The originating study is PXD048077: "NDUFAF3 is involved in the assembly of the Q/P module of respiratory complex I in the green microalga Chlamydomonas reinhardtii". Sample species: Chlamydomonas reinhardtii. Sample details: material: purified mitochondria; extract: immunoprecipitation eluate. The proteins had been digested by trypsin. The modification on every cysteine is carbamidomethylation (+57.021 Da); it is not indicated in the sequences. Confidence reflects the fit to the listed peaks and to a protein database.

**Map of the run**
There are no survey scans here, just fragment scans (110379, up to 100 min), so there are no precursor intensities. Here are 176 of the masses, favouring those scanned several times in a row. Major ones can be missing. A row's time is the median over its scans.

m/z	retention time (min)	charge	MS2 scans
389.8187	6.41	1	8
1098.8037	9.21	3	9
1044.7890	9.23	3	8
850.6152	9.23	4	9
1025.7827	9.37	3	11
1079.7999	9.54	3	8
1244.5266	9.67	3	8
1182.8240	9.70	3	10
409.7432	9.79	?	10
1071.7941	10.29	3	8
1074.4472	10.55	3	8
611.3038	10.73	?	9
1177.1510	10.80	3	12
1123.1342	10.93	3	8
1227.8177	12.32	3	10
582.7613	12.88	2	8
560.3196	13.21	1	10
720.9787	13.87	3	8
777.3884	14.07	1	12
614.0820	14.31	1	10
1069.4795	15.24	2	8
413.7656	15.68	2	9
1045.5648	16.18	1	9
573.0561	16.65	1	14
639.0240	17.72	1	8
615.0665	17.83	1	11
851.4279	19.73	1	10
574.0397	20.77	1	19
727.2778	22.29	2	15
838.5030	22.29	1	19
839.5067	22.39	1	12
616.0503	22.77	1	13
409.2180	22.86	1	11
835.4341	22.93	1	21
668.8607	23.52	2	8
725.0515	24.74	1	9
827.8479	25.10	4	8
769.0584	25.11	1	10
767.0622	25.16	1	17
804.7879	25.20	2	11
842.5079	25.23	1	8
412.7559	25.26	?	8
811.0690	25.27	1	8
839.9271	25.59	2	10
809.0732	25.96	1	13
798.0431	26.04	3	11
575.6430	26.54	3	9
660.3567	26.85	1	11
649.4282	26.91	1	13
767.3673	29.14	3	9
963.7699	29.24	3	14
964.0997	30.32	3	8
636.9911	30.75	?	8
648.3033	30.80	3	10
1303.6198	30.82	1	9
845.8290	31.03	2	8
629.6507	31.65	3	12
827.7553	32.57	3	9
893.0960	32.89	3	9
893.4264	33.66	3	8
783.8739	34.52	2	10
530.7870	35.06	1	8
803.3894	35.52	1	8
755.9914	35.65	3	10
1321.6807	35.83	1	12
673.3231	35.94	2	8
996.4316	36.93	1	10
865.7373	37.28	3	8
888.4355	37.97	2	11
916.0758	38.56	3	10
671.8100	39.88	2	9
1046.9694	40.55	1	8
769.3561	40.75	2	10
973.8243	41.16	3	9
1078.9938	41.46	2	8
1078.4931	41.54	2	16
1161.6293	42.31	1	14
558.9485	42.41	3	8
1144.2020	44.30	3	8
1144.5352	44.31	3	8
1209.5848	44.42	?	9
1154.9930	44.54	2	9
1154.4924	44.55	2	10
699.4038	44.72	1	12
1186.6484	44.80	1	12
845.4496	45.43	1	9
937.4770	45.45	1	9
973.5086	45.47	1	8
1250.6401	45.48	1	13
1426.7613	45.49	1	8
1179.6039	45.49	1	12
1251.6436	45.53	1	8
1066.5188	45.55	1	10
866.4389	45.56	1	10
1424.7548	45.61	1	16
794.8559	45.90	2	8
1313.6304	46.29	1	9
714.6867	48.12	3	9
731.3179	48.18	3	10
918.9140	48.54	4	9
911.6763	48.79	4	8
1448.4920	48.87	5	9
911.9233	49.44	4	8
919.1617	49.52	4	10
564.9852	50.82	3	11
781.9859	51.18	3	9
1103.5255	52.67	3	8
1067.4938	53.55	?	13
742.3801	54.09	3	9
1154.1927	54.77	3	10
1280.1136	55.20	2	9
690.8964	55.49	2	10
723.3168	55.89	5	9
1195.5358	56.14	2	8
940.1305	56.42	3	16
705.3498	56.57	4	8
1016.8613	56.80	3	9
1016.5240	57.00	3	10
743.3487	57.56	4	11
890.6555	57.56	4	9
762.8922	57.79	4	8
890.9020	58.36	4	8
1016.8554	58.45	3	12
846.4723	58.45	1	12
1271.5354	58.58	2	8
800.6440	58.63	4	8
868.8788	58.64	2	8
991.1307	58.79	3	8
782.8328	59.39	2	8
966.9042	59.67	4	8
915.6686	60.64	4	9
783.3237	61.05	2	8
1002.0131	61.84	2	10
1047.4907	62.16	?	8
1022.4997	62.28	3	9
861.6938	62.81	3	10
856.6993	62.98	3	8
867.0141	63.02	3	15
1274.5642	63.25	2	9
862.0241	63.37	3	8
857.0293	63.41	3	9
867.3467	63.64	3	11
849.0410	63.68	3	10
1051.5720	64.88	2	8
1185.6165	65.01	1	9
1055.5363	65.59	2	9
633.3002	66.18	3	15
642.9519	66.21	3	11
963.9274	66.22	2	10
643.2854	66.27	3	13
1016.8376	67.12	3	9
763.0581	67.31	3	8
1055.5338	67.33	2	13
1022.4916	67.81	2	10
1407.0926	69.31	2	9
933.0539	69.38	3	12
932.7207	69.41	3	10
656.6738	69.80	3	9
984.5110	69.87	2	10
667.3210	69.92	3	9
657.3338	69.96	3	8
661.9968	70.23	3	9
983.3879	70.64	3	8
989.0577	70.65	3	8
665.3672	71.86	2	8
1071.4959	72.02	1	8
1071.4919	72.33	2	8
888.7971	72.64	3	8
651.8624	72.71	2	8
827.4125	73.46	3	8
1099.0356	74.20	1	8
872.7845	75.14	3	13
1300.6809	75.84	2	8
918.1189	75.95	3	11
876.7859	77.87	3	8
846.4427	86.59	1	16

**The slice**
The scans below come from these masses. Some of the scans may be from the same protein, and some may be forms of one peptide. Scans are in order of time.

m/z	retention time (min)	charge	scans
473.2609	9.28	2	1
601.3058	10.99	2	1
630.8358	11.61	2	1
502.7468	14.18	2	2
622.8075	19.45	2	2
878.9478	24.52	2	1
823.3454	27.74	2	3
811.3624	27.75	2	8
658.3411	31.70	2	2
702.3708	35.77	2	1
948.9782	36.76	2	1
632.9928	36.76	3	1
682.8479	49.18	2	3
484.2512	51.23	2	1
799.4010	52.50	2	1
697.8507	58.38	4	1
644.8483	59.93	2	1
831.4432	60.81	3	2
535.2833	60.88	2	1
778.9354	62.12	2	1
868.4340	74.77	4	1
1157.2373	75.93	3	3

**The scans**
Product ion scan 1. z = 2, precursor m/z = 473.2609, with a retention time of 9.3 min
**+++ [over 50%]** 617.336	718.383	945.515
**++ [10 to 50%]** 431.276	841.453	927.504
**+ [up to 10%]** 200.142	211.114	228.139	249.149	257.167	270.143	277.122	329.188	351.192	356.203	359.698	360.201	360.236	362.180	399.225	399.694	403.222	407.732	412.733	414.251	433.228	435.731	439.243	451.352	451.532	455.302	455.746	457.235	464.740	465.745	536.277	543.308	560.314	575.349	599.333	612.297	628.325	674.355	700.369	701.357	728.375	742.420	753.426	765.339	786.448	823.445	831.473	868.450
Peak identities: 718.38 is y7, 945.52 is parent, 617.34 is y6, 431.28 is y4, 831.47 is y8, 560.31 is y5, 700.37 is y7-18, 359.70 is y7(2+), 599.33 is y6-18, 200.14 is a2, 407.73 is y8-17(2+), 329.19 is b3, 414.25 is y4-17, 464.74 is parent-17(2+), 701.36 is y7-17, 360.24 is y3
Candidate: NLTGEAGKR, probability 99%
From: Putative NADH:ubiquinone oxidoreductase 17.8 kDa subunit (CHLRE_12g555150v5, Q6V505)

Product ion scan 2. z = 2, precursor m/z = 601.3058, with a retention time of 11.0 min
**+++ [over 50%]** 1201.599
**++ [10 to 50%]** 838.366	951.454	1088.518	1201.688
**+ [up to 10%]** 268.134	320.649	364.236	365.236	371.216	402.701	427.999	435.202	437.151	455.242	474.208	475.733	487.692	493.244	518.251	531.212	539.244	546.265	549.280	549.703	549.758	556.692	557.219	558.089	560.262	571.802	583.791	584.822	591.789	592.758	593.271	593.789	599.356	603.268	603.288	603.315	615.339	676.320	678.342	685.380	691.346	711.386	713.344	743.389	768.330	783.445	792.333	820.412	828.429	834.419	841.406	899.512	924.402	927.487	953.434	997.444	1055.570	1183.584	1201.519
Peak identities: 1201.60 is parent, 1088.52 is y10, 951.45 is y9, 838.37 is y8, 475.73 is b9-18(2+), 678.34 is y7, 364.24 is b3
Candidate: IHLCQTSAGSK, probability 90%
From: NADH:ubiquinone oxidoreductase B8 subunit (CHLRE_16g679500v5, Q6V9A9)

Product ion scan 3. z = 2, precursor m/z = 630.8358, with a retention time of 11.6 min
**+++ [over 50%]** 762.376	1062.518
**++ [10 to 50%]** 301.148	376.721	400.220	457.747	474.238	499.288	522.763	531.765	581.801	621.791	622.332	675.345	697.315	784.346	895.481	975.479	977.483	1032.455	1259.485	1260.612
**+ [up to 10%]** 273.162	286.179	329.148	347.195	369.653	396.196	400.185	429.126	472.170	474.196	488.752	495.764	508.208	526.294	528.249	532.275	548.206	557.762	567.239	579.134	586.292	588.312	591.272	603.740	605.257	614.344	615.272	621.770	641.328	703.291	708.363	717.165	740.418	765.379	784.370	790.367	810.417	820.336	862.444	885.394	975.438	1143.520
Peak identities: 1062.52 is y11, 762.38 is y7, 675.35 is y6, 531.77 is y11(2+), 975.48 is y10, 400.22 is b5, 522.76 is y11-18(2+), 499.29 is b6, 286.18 is b3, 588.31 is y5
Candidate: VVSGGVSSEGVQR, probability 99%
From: Uncharacterized protein (CHLRE_02g147850v5, A0A2K3E3L7)

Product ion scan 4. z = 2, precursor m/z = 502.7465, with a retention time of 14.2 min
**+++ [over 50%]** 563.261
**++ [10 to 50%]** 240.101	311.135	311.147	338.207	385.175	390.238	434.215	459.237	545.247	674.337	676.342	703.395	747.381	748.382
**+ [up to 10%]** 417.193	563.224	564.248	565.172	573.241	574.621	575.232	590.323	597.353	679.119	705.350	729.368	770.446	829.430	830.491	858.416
Peak identities: 563.26 is y4, 676.34 is y5, 434.22 is y3, 747.38 is y6, 311.14 is b3-18, 240.10 is b2-18, 545.25 is y4-18, 729.37 is y6-18, 858.42 is y7-17, 417.19 is y3-17
Candidate: EQALECVR, probability 99%
From: Putative NADH:ubiquinone oxidoreductase 17.8 kDa subunit (CHLRE_12g555150v5, Q6V505)

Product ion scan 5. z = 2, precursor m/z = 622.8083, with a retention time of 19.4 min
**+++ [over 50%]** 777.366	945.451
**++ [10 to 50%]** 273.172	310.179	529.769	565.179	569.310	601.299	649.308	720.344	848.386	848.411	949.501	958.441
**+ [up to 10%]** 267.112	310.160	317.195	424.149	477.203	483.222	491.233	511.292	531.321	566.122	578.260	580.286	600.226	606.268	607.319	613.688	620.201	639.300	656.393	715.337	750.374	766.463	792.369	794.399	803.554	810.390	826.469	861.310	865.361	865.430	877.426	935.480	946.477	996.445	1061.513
Peak identities: 945.45 is y10, 777.37 is y8, 848.41 is y9, 720.34 is y7, 649.31 is y6, 529.77 is y11(2+), 491.23 is y4, 578.26 is y5
Candidate: DALPAGAASGMQR, probability 99%
From: HMG box domain-containing protein (CHLRE_17g702650v5, A0A2K3CP12)

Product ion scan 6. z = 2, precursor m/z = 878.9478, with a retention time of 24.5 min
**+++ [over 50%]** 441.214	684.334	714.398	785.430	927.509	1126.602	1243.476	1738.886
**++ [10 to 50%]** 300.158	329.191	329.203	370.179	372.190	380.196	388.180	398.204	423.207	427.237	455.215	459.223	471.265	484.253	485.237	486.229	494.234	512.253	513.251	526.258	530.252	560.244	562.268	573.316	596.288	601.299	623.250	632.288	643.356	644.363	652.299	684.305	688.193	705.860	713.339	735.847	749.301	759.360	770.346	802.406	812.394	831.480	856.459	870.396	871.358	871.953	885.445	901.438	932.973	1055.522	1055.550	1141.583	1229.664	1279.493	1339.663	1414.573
Peak identities: 785.43 is y9, 927.51 is y11, 1126.60 is y14, 684.33 is b9-18, 441.21 is b6-18, 714.40 is y8, 759.36 is b10, 471.27 is y5, 530.25 is b7, 901.44 is b12, 856.46 is y10, 1339.66 is b18-18, 643.36 is y7, 459.22 is b6, 329.19 is y3, 1055.55 is y13, 812.39 is b11-18, 512.25 is b7-18
Candidate: ASGAATATAGAAAAAATAAPGR, probability 98%
From: Dethiobiotin synthase (CHLRE_06g277200v5, A0A2K3DNQ7)

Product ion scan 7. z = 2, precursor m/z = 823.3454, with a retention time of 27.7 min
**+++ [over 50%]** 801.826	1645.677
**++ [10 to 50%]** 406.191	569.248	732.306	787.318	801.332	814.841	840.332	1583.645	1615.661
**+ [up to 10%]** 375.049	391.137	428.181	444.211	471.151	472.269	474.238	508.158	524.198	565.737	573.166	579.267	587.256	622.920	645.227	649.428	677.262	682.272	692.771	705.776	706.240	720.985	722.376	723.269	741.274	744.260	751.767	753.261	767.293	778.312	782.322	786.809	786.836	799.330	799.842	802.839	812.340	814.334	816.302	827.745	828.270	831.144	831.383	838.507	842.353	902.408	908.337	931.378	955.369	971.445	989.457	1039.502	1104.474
Peak identities: 1645.68 is parent, 732.31 is y5, 406.19 is y3, 569.25 is y4, 814.84 is parent-17(2+), 814.33 is parent-18(2+), 989.46 is y8, 524.20 is b5-18, 831.38 is y6, 744.26 is b7, 723.27 is y12(2+), 902.41 is y7, 1104.47 is y9, 971.45 is y8-18
Candidate: SLTSEDSAVYYCAR and an aluminium ion in place of three protons (+23.958 Da), position not fixed by the fragments, probability 90%

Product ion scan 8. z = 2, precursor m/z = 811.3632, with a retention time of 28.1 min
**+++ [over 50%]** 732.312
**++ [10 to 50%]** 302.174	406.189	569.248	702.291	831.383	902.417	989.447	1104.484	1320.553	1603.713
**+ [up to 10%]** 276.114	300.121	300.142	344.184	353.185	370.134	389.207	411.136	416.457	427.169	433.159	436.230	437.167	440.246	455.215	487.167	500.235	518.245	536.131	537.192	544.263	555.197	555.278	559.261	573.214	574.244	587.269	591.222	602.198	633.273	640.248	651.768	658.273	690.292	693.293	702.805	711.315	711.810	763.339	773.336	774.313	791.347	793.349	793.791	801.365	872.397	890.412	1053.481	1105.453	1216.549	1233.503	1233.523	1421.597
Relative to scan 7, this peptide measures about 23.96 Da lighter. Shared peaks include that scan's y3, y4, y5, y6, y7, y8 and y9.
Peak identities: 732.31 is y5, 831.38 is y6, 902.42 is y7, 569.25 is y4, 1104.48 is y9, 406.19 is y3, 989.45 is y8, 702.29 is b7-18, 1320.55 is y11, 302.17 is b3, 791.35 is b8, 1421.60 is y12, 518.25 is b5, 633.27 is b6, 1233.52 is y10, 500.24 is b5-18, 890.41 is b9, 773.34 is b8-18, 433.16 is internal-TSED, 651.77 is y11-18(2+), 1053.48 is b10, 711.81 is y12(2+) M+1, 487.17 is internal-YYC, 872.40 is b9-18, 389.21 is b4, 1216.55 is b11, 711.32 is y12(2+)
Candidate: SLTSEDSAVYYCAR, probability 99%

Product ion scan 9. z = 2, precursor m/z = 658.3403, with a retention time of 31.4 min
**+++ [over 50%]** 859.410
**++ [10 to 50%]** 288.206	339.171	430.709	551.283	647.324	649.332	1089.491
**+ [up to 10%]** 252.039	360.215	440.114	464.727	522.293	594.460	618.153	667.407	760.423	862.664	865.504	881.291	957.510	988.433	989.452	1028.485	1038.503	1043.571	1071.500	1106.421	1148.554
Peak identities: 859.41 is y7, 1089.49 is y9, 647.32 is y5, 649.33 is parent-18(2+), 288.21 is y2, 1071.50 is y9-18, 1028.49 is b9, 988.43 is y8
Candidate: ILTEPDNNMIR, probability 99%
From: Uncharacterized protein (CHLRE_02g147850v5, A0A2K3E3L7)

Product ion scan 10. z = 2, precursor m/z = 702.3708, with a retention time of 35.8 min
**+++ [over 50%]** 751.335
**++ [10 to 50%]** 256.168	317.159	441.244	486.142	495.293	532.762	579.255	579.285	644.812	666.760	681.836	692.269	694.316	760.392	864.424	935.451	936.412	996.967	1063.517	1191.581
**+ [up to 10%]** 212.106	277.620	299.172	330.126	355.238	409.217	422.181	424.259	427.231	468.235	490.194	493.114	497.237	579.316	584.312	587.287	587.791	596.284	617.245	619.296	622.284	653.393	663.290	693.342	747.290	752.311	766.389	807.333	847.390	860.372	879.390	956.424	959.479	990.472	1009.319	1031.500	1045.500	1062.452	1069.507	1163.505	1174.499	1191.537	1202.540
Peak identities: 751.34 is y6, 579.29 is y4, 935.45 is y8, 1191.58 is y10, 864.42 is y7, 694.32 is y5, 1063.52 is y9, 441.24 is internal-IQQA, 468.24 is y8(2+), 587.79 is y10-18(2+) M+1, 596.28 is y10(2+), 587.29 is y10-18(2+), 1045.50 is y9-18, 653.39 is b6, 847.39 is y7-17
Candidate: VIQQALGDFQER, probability 99%
From: Uncharacterized protein (CHLRE_12g551900v5, A8IYJ5)

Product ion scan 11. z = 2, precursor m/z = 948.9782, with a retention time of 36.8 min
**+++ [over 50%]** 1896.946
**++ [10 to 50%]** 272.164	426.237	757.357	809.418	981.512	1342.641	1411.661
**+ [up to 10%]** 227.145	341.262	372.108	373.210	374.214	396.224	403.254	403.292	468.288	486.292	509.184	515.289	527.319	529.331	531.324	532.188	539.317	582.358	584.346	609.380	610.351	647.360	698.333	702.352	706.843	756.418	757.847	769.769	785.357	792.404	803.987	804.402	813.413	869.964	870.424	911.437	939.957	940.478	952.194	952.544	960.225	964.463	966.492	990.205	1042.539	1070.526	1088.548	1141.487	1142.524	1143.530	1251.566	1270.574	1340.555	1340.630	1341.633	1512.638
Peak identities: 1896.95 is parent, 981.51 is y8, 1411.66 is y12, 809.42 is y6, 272.16 is b3, 468.29 is b5-18, 539.32 is b6-18, 813.41 is y14(2+), 610.35 is b7-18, 531.32 is y4, 1070.53 is b11-18, 940.48 is parent-17(2+), 1251.57 is y10-18, 804.40 is y14-18(2+), 939.96 is parent-18(2+), 792.40 is y6-17, 756.42 is b8, 486.29 is b5, 1341.63 is y11 M+1, 964.46 is y8-17, 1340.63 is y11, 1088.55 is b11
Candidate: SAILTAAQCATYDEVKR, probability 90%
From: Mitochondrial substrate carrier protein (CHLRE_15g641200v5, A8JHJ5)

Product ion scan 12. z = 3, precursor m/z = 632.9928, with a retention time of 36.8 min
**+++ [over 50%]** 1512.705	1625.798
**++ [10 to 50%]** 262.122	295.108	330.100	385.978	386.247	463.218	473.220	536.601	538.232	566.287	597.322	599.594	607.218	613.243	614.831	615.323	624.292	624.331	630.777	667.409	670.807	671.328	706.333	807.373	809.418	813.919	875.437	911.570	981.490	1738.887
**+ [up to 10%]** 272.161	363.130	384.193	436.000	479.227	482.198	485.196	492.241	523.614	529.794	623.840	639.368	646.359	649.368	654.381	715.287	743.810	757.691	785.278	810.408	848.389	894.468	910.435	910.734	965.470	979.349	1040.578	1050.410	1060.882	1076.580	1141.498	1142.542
Same neutral mass as scan 11, in a different charge state and at about the same time. The peaks in common include scan 11's b3, y6 and y8.
Peak identities: 1512.71 is y13, 1625.80 is y14, 1738.89 is y15, 670.81 is y11(2+), 706.33 is y12(2+), 981.49 is y8, 809.42 is y6, 272.16 is b3, 646.36 is y5
Candidate: SAILTAAQCATYDEVKR, probability 99%
From: Mitochondrial substrate carrier protein (CHLRE_15g641200v5, A8JHJ5)

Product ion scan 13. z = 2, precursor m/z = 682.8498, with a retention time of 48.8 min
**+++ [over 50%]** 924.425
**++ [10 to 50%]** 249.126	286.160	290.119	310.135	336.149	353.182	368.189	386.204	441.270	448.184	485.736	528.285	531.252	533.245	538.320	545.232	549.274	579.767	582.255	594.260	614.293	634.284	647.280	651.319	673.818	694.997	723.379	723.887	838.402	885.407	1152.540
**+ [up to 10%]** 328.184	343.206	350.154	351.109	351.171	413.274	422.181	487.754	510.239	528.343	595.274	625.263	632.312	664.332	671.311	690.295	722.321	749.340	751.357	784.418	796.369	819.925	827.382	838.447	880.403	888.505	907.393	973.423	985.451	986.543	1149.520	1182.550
Peak identities: 924.43 is y8, 549.27 is y5-18, 1152.54 is y10, 441.27 is b4, 538.32 is b5, 413.27 is a4, 328.18 is b3, 907.39 is y8-17, 827.38 is y7
Candidate: LVDIPEMGYTAR, probability 90%
From: Long-chain-fatty-acid--CoA ligase (CHLRE_12g507400v5, A0A2K3D2U0)

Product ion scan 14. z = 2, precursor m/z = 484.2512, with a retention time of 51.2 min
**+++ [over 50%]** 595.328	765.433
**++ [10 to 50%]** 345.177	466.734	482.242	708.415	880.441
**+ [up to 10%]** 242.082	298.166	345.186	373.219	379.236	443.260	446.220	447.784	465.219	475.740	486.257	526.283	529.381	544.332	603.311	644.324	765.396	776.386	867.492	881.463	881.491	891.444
Peak identities: 595.33 is y5, 765.43 is y7, 482.24 is y4, 708.42 is y6, 475.74 is parent-17(2+), 298.17 is y5(2+), 465.22 is y4-17, 486.26 is b5
Candidate: SDGLIGFMK, probability 99%
From: Mitochondrial substrate carrier protein (CHLRE_15g641200v5, A8JHJ5)

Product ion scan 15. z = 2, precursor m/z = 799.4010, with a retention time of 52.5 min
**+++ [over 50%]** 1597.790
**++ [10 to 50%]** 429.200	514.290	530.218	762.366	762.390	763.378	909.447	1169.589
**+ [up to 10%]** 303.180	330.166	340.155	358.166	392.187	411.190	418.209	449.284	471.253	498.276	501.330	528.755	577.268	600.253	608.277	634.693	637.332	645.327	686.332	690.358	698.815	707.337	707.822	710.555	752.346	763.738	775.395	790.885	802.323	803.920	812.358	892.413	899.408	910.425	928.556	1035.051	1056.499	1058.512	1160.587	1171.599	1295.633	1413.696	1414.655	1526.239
Peak identities: 1597.79 is parent, 762.37 is y6, 909.45 is y7, 429.20 is b4, 1169.59 is y9, 530.22 is y4-17, 790.89 is parent-17(2+), 707.34 is y11(2+), 418.21 is y3, 303.18 is y2, 528.76 is y8(2+), 411.19 is b4-18, 698.82 is y11-17(2+), 1295.63 is b11, 892.41 is y7-17, 1056.50 is y8
Candidate: AIEDLFFSKEDQR, probability 99%
From: Uncharacterized protein (CHLRE_02g119550v5, A0A2K3E3K1)

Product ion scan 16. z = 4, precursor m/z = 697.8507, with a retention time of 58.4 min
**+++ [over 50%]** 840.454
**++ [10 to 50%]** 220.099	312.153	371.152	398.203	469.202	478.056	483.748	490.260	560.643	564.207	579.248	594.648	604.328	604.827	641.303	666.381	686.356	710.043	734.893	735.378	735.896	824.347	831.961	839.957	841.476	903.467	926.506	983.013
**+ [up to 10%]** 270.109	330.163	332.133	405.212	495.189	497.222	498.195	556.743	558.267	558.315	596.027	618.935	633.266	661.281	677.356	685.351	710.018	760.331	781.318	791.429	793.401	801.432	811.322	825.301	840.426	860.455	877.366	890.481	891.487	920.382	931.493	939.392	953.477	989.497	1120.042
Peak identities: 839.96 is y14(2+), 983.01 is y17(2+), 734.89 is y12(2+), 490.26 is y12(3+), 312.15 is b3-18, 666.38 is y5, 710.04 is y18(3+), 824.35 is b7, 791.43 is y13(2+), 685.35 is y11(2+), 661.28 is b6, 405.21 is internal-YLQ, 860.46 is y7-18, 920.38 is b8-18, 890.48 is y15(2+), 330.16 is b3, 495.19 is internal-MAEY
Candidate: EVTMAEYNATPLVYLQSPDRHPTR, probability 90%
From: Uncharacterized protein (CHLRE_12g499800v5, A0A2K3D3A4)

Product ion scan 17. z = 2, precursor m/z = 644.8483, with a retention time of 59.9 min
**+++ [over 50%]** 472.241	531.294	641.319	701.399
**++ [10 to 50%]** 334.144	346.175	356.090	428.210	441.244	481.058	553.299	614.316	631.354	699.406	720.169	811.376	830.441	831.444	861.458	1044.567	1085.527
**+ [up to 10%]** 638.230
Peak identities: 531.29 is y5, 701.40 is y7, 1044.57 is y10, 830.44 is y8, 346.18 is b3
Candidate: LMTLEAVEGLGR, probability 90%
From: Long-chain-fatty-acid--CoA ligase (CHLRE_12g507400v5, A0A2K3D2U0)

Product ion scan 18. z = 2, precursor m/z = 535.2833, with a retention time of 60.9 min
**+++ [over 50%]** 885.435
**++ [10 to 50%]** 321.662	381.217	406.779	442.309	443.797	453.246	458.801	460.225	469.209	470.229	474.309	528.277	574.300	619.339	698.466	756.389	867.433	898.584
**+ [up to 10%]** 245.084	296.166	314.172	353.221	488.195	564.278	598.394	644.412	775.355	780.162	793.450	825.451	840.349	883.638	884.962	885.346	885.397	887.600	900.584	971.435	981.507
Peak identities: 885.44 is y7, 756.39 is y6, 381.22 is y3, 867.43 is y7-18, 528.28 is y4, 296.17 is b3-18, 314.17 is b3, 981.51 is y8-17
Candidate: AIEDLFFSK, probability 98%
From: Uncharacterized protein (CHLRE_02g119550v5, A0A2K3E3K1)

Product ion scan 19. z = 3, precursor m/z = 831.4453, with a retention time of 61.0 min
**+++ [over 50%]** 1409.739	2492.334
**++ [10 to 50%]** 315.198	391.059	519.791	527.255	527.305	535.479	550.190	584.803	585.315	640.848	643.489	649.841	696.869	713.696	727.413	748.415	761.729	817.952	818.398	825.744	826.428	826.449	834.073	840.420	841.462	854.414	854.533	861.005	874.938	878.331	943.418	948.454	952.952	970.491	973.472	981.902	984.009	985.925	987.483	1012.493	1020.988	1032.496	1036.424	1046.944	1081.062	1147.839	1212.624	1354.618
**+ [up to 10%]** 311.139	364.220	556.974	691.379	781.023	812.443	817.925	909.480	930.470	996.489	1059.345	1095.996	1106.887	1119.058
Peak identities: 1409.74 is b12, 727.41 is y7, 519.79 is b9(2+), 841.46 is y8, 970.49 is y9, 640.85 is b11(2+), 826.43 is b14(2+), 1081.06 is b19-17(2+), 696.87 is b12-17(2+), 315.20 is y3, 1212.62 is y11, 874.94 is b15-17(2+), 817.93 is b14-17(2+)
Candidate: LRELQQQAAELEIENPFPAPAK, probability 90%
From: Putative NADH:ubiquinone oxidoreductase 17.8 kDa subunit (CHLRE_12g555150v5, Q6V505)

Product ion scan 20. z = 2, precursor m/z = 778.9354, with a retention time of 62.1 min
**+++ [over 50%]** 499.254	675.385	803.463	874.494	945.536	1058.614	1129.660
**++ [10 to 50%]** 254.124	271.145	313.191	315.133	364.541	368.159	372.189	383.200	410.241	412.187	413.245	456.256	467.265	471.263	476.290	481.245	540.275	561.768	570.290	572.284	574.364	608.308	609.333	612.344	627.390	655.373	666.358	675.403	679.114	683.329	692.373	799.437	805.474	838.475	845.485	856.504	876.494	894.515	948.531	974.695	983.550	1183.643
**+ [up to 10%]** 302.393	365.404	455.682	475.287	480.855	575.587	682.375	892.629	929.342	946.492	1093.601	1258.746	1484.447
Peak identities: 945.54 is y10, 874.49 is y9, 1058.61 is y11, 1129.66 is y12, 803.46 is y8, 499.25 is b5, 675.40 is y7, 612.34 is b6, 481.25 is b5-18, 574.36 is y6, 666.36 is b7-17, 372.19 is internal-AAQT, 856.50 is y9-18, 475.29 is y5
Candidate: DIAQALAAQTVLGSAK, probability 99%
From: Pyrroline-5-carboxylate reductase (CHLRE_03g154550v5, A8J7M2)

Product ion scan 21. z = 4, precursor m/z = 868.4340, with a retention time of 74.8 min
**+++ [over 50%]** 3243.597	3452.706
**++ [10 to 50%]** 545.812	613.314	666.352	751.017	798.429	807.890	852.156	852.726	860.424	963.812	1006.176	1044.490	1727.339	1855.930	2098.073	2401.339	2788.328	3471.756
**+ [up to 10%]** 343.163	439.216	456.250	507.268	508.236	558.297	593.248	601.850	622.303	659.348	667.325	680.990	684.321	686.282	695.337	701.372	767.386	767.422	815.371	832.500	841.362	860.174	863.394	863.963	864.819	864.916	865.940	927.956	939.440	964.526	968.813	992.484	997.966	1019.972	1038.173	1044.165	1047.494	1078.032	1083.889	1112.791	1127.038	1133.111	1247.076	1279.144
Peak identities: 3243.60 is y27, 2788.33 is y23, 798.43 is y13(2+), 1044.49 is b9, 666.35 is b6-17, 601.85 is y10(2+), 832.50 is y7, 1019.97 is b17(2+), 927.96 is y15(2+), 1044.17 is y26(3+), 439.22 is b4-17, 456.25 is b4, 767.39 is b7-17, 1247.08 is b21-17(2+), 992.48 is y16(2+)
Candidate: QVLDNLTMEKSDLEMQYETLQEELMALKK, probability 90%

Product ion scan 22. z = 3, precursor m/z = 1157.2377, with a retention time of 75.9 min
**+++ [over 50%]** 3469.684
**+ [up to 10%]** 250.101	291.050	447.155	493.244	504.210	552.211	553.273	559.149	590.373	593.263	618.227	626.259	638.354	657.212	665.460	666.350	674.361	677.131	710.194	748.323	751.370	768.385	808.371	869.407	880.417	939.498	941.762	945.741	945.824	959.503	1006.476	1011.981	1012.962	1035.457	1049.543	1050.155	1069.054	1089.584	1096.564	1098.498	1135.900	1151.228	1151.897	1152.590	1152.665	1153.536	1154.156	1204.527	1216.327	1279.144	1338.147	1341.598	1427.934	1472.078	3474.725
Peak identities: 3469.68 is parent, 666.35 is b6, 808.37 is b14(2+), 1153.54 is b10-18, 1151.23 is parent-18(3+), 1135.90 is parent-64(3+), 590.37 is y5, 638.35 is a6, 1089.58 is y9
Candidate: QVLDN[Ammonia-loss]LTM[Oxidation]EKSDLEMQYETLQEELMALKK, probability 15% or Q[Ammonia-loss]VLDNLTMEKSDLEM[Oxidation]QYETLQEELMALKK, probability 10% or Q[Ammonia-loss]VLDNLTM[Oxidation]EKSDLEMQYETLQEELMALKK, probability 10%

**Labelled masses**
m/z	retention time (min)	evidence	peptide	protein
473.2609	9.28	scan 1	NLTGEAGKR	Putative NADH:ubiquinone oxidoreductase 17.8 kDa subunit (Q6V505)
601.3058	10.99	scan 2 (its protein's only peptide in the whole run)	IHLCQTSAGSK	NADH:ubiquinone oxidoreductase B8 subunit (Q6V9A9) (rests on one peptide)
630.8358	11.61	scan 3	VVSGGVSSEGVQR	Uncharacterized protein (A0A2K3E3L7)
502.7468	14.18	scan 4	EQALECVR	Putative NADH:ubiquinone oxidoreductase 17.8 kDa subunit (Q6V505)
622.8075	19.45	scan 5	DALPAGAASGMQR	HMG box domain-containing protein (A0A2K3CP12)
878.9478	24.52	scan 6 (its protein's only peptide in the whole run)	ASGAATATAGAAAAAATAAPGR	Dethiobiotin synthase (A0A2K3DNQ7) (rests on one peptide)
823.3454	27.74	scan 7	SLTSEDSAVYYCAR with an aluminium ion in place of three protons (+23.958 Da); the site is not settled	-
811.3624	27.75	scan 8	SLTSEDSAVYYCAR	-
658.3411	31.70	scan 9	ILTEPDNNMIR	Uncharacterized protein (A0A2K3E3L7)
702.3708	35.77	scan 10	VIQQALGDFQER	Uncharacterized protein (A8IYJ5)
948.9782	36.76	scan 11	SAILTAAQCATYDEVKR	Mitochondrial substrate carrier protein (A8JHJ5)
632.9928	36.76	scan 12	SAILTAAQCATYDEVKR	Mitochondrial substrate carrier protein (A8JHJ5)
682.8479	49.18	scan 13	LVDIPEMGYTAR	Long-chain-fatty-acid--CoA ligase (A0A2K3D2U0)
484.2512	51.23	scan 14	SDGLIGFMK	Mitochondrial substrate carrier protein (A8JHJ5)
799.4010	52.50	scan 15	AIEDLFFSKEDQR	Uncharacterized protein (A0A2K3E3K1)
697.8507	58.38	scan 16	EVTMAEYNATPLVYLQSPDRHPTR	Uncharacterized protein (A0A2K3D3A4)
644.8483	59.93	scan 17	LMTLEAVEGLGR	Long-chain-fatty-acid--CoA ligase (A0A2K3D2U0)
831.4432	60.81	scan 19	LRELQQQAAELEIENPFPAPAK	Putative NADH:ubiquinone oxidoreductase 17.8 kDa subunit (Q6V505)
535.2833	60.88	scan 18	AIEDLFFSK	Uncharacterized protein (A0A2K3E3K1)
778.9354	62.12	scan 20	DIAQALAAQTVLGSAK	Pyrroline-5-carboxylate reductase (A8J7M2)
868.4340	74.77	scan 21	QVLDNLTMEKSDLEMQYETLQEELMALKK	-
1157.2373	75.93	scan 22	QVLDN[Ammonia-loss]LTM[Oxidation]EKSDLEMQYETLQEELMALKK (only a guess)	-

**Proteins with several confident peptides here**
- Scans 1, 4 and 19: 3 peptides of Putative NADH:ubiquinone oxidoreductase 17.8 kDa subunit (CHLRE_12g555150v5, Q6V505). These scans cover residues 21-29, 74-81 and 128-149 of its 155 residues.
- Scans 3 and 9: 2 peptides of Uncharacterized protein (CHLRE_02g147850v5, A0A2K3E3L7). These scans cover residues 511-523 and 587-597 of its 696 residues.
- Scans 11, 12 and 14: 2 peptides of Mitochondrial substrate carrier protein (CHLRE_15g641200v5, A8JHJ5). These scans cover residues 199-215 and 275-283 of its 315 residues.
- Scans 13 and 17: 2 peptides of Long-chain-fatty-acid--CoA ligase (CHLRE_12g507400v5, A0A2K3D2U0). These scans cover residues 240-251 and 488-499 of its 700 residues.
- Scans 15 and 18: 2 peptides of Uncharacterized protein (CHLRE_02g119550v5, A0A2K3E3K1). These scans cover residues 18-30 of its 87 residues.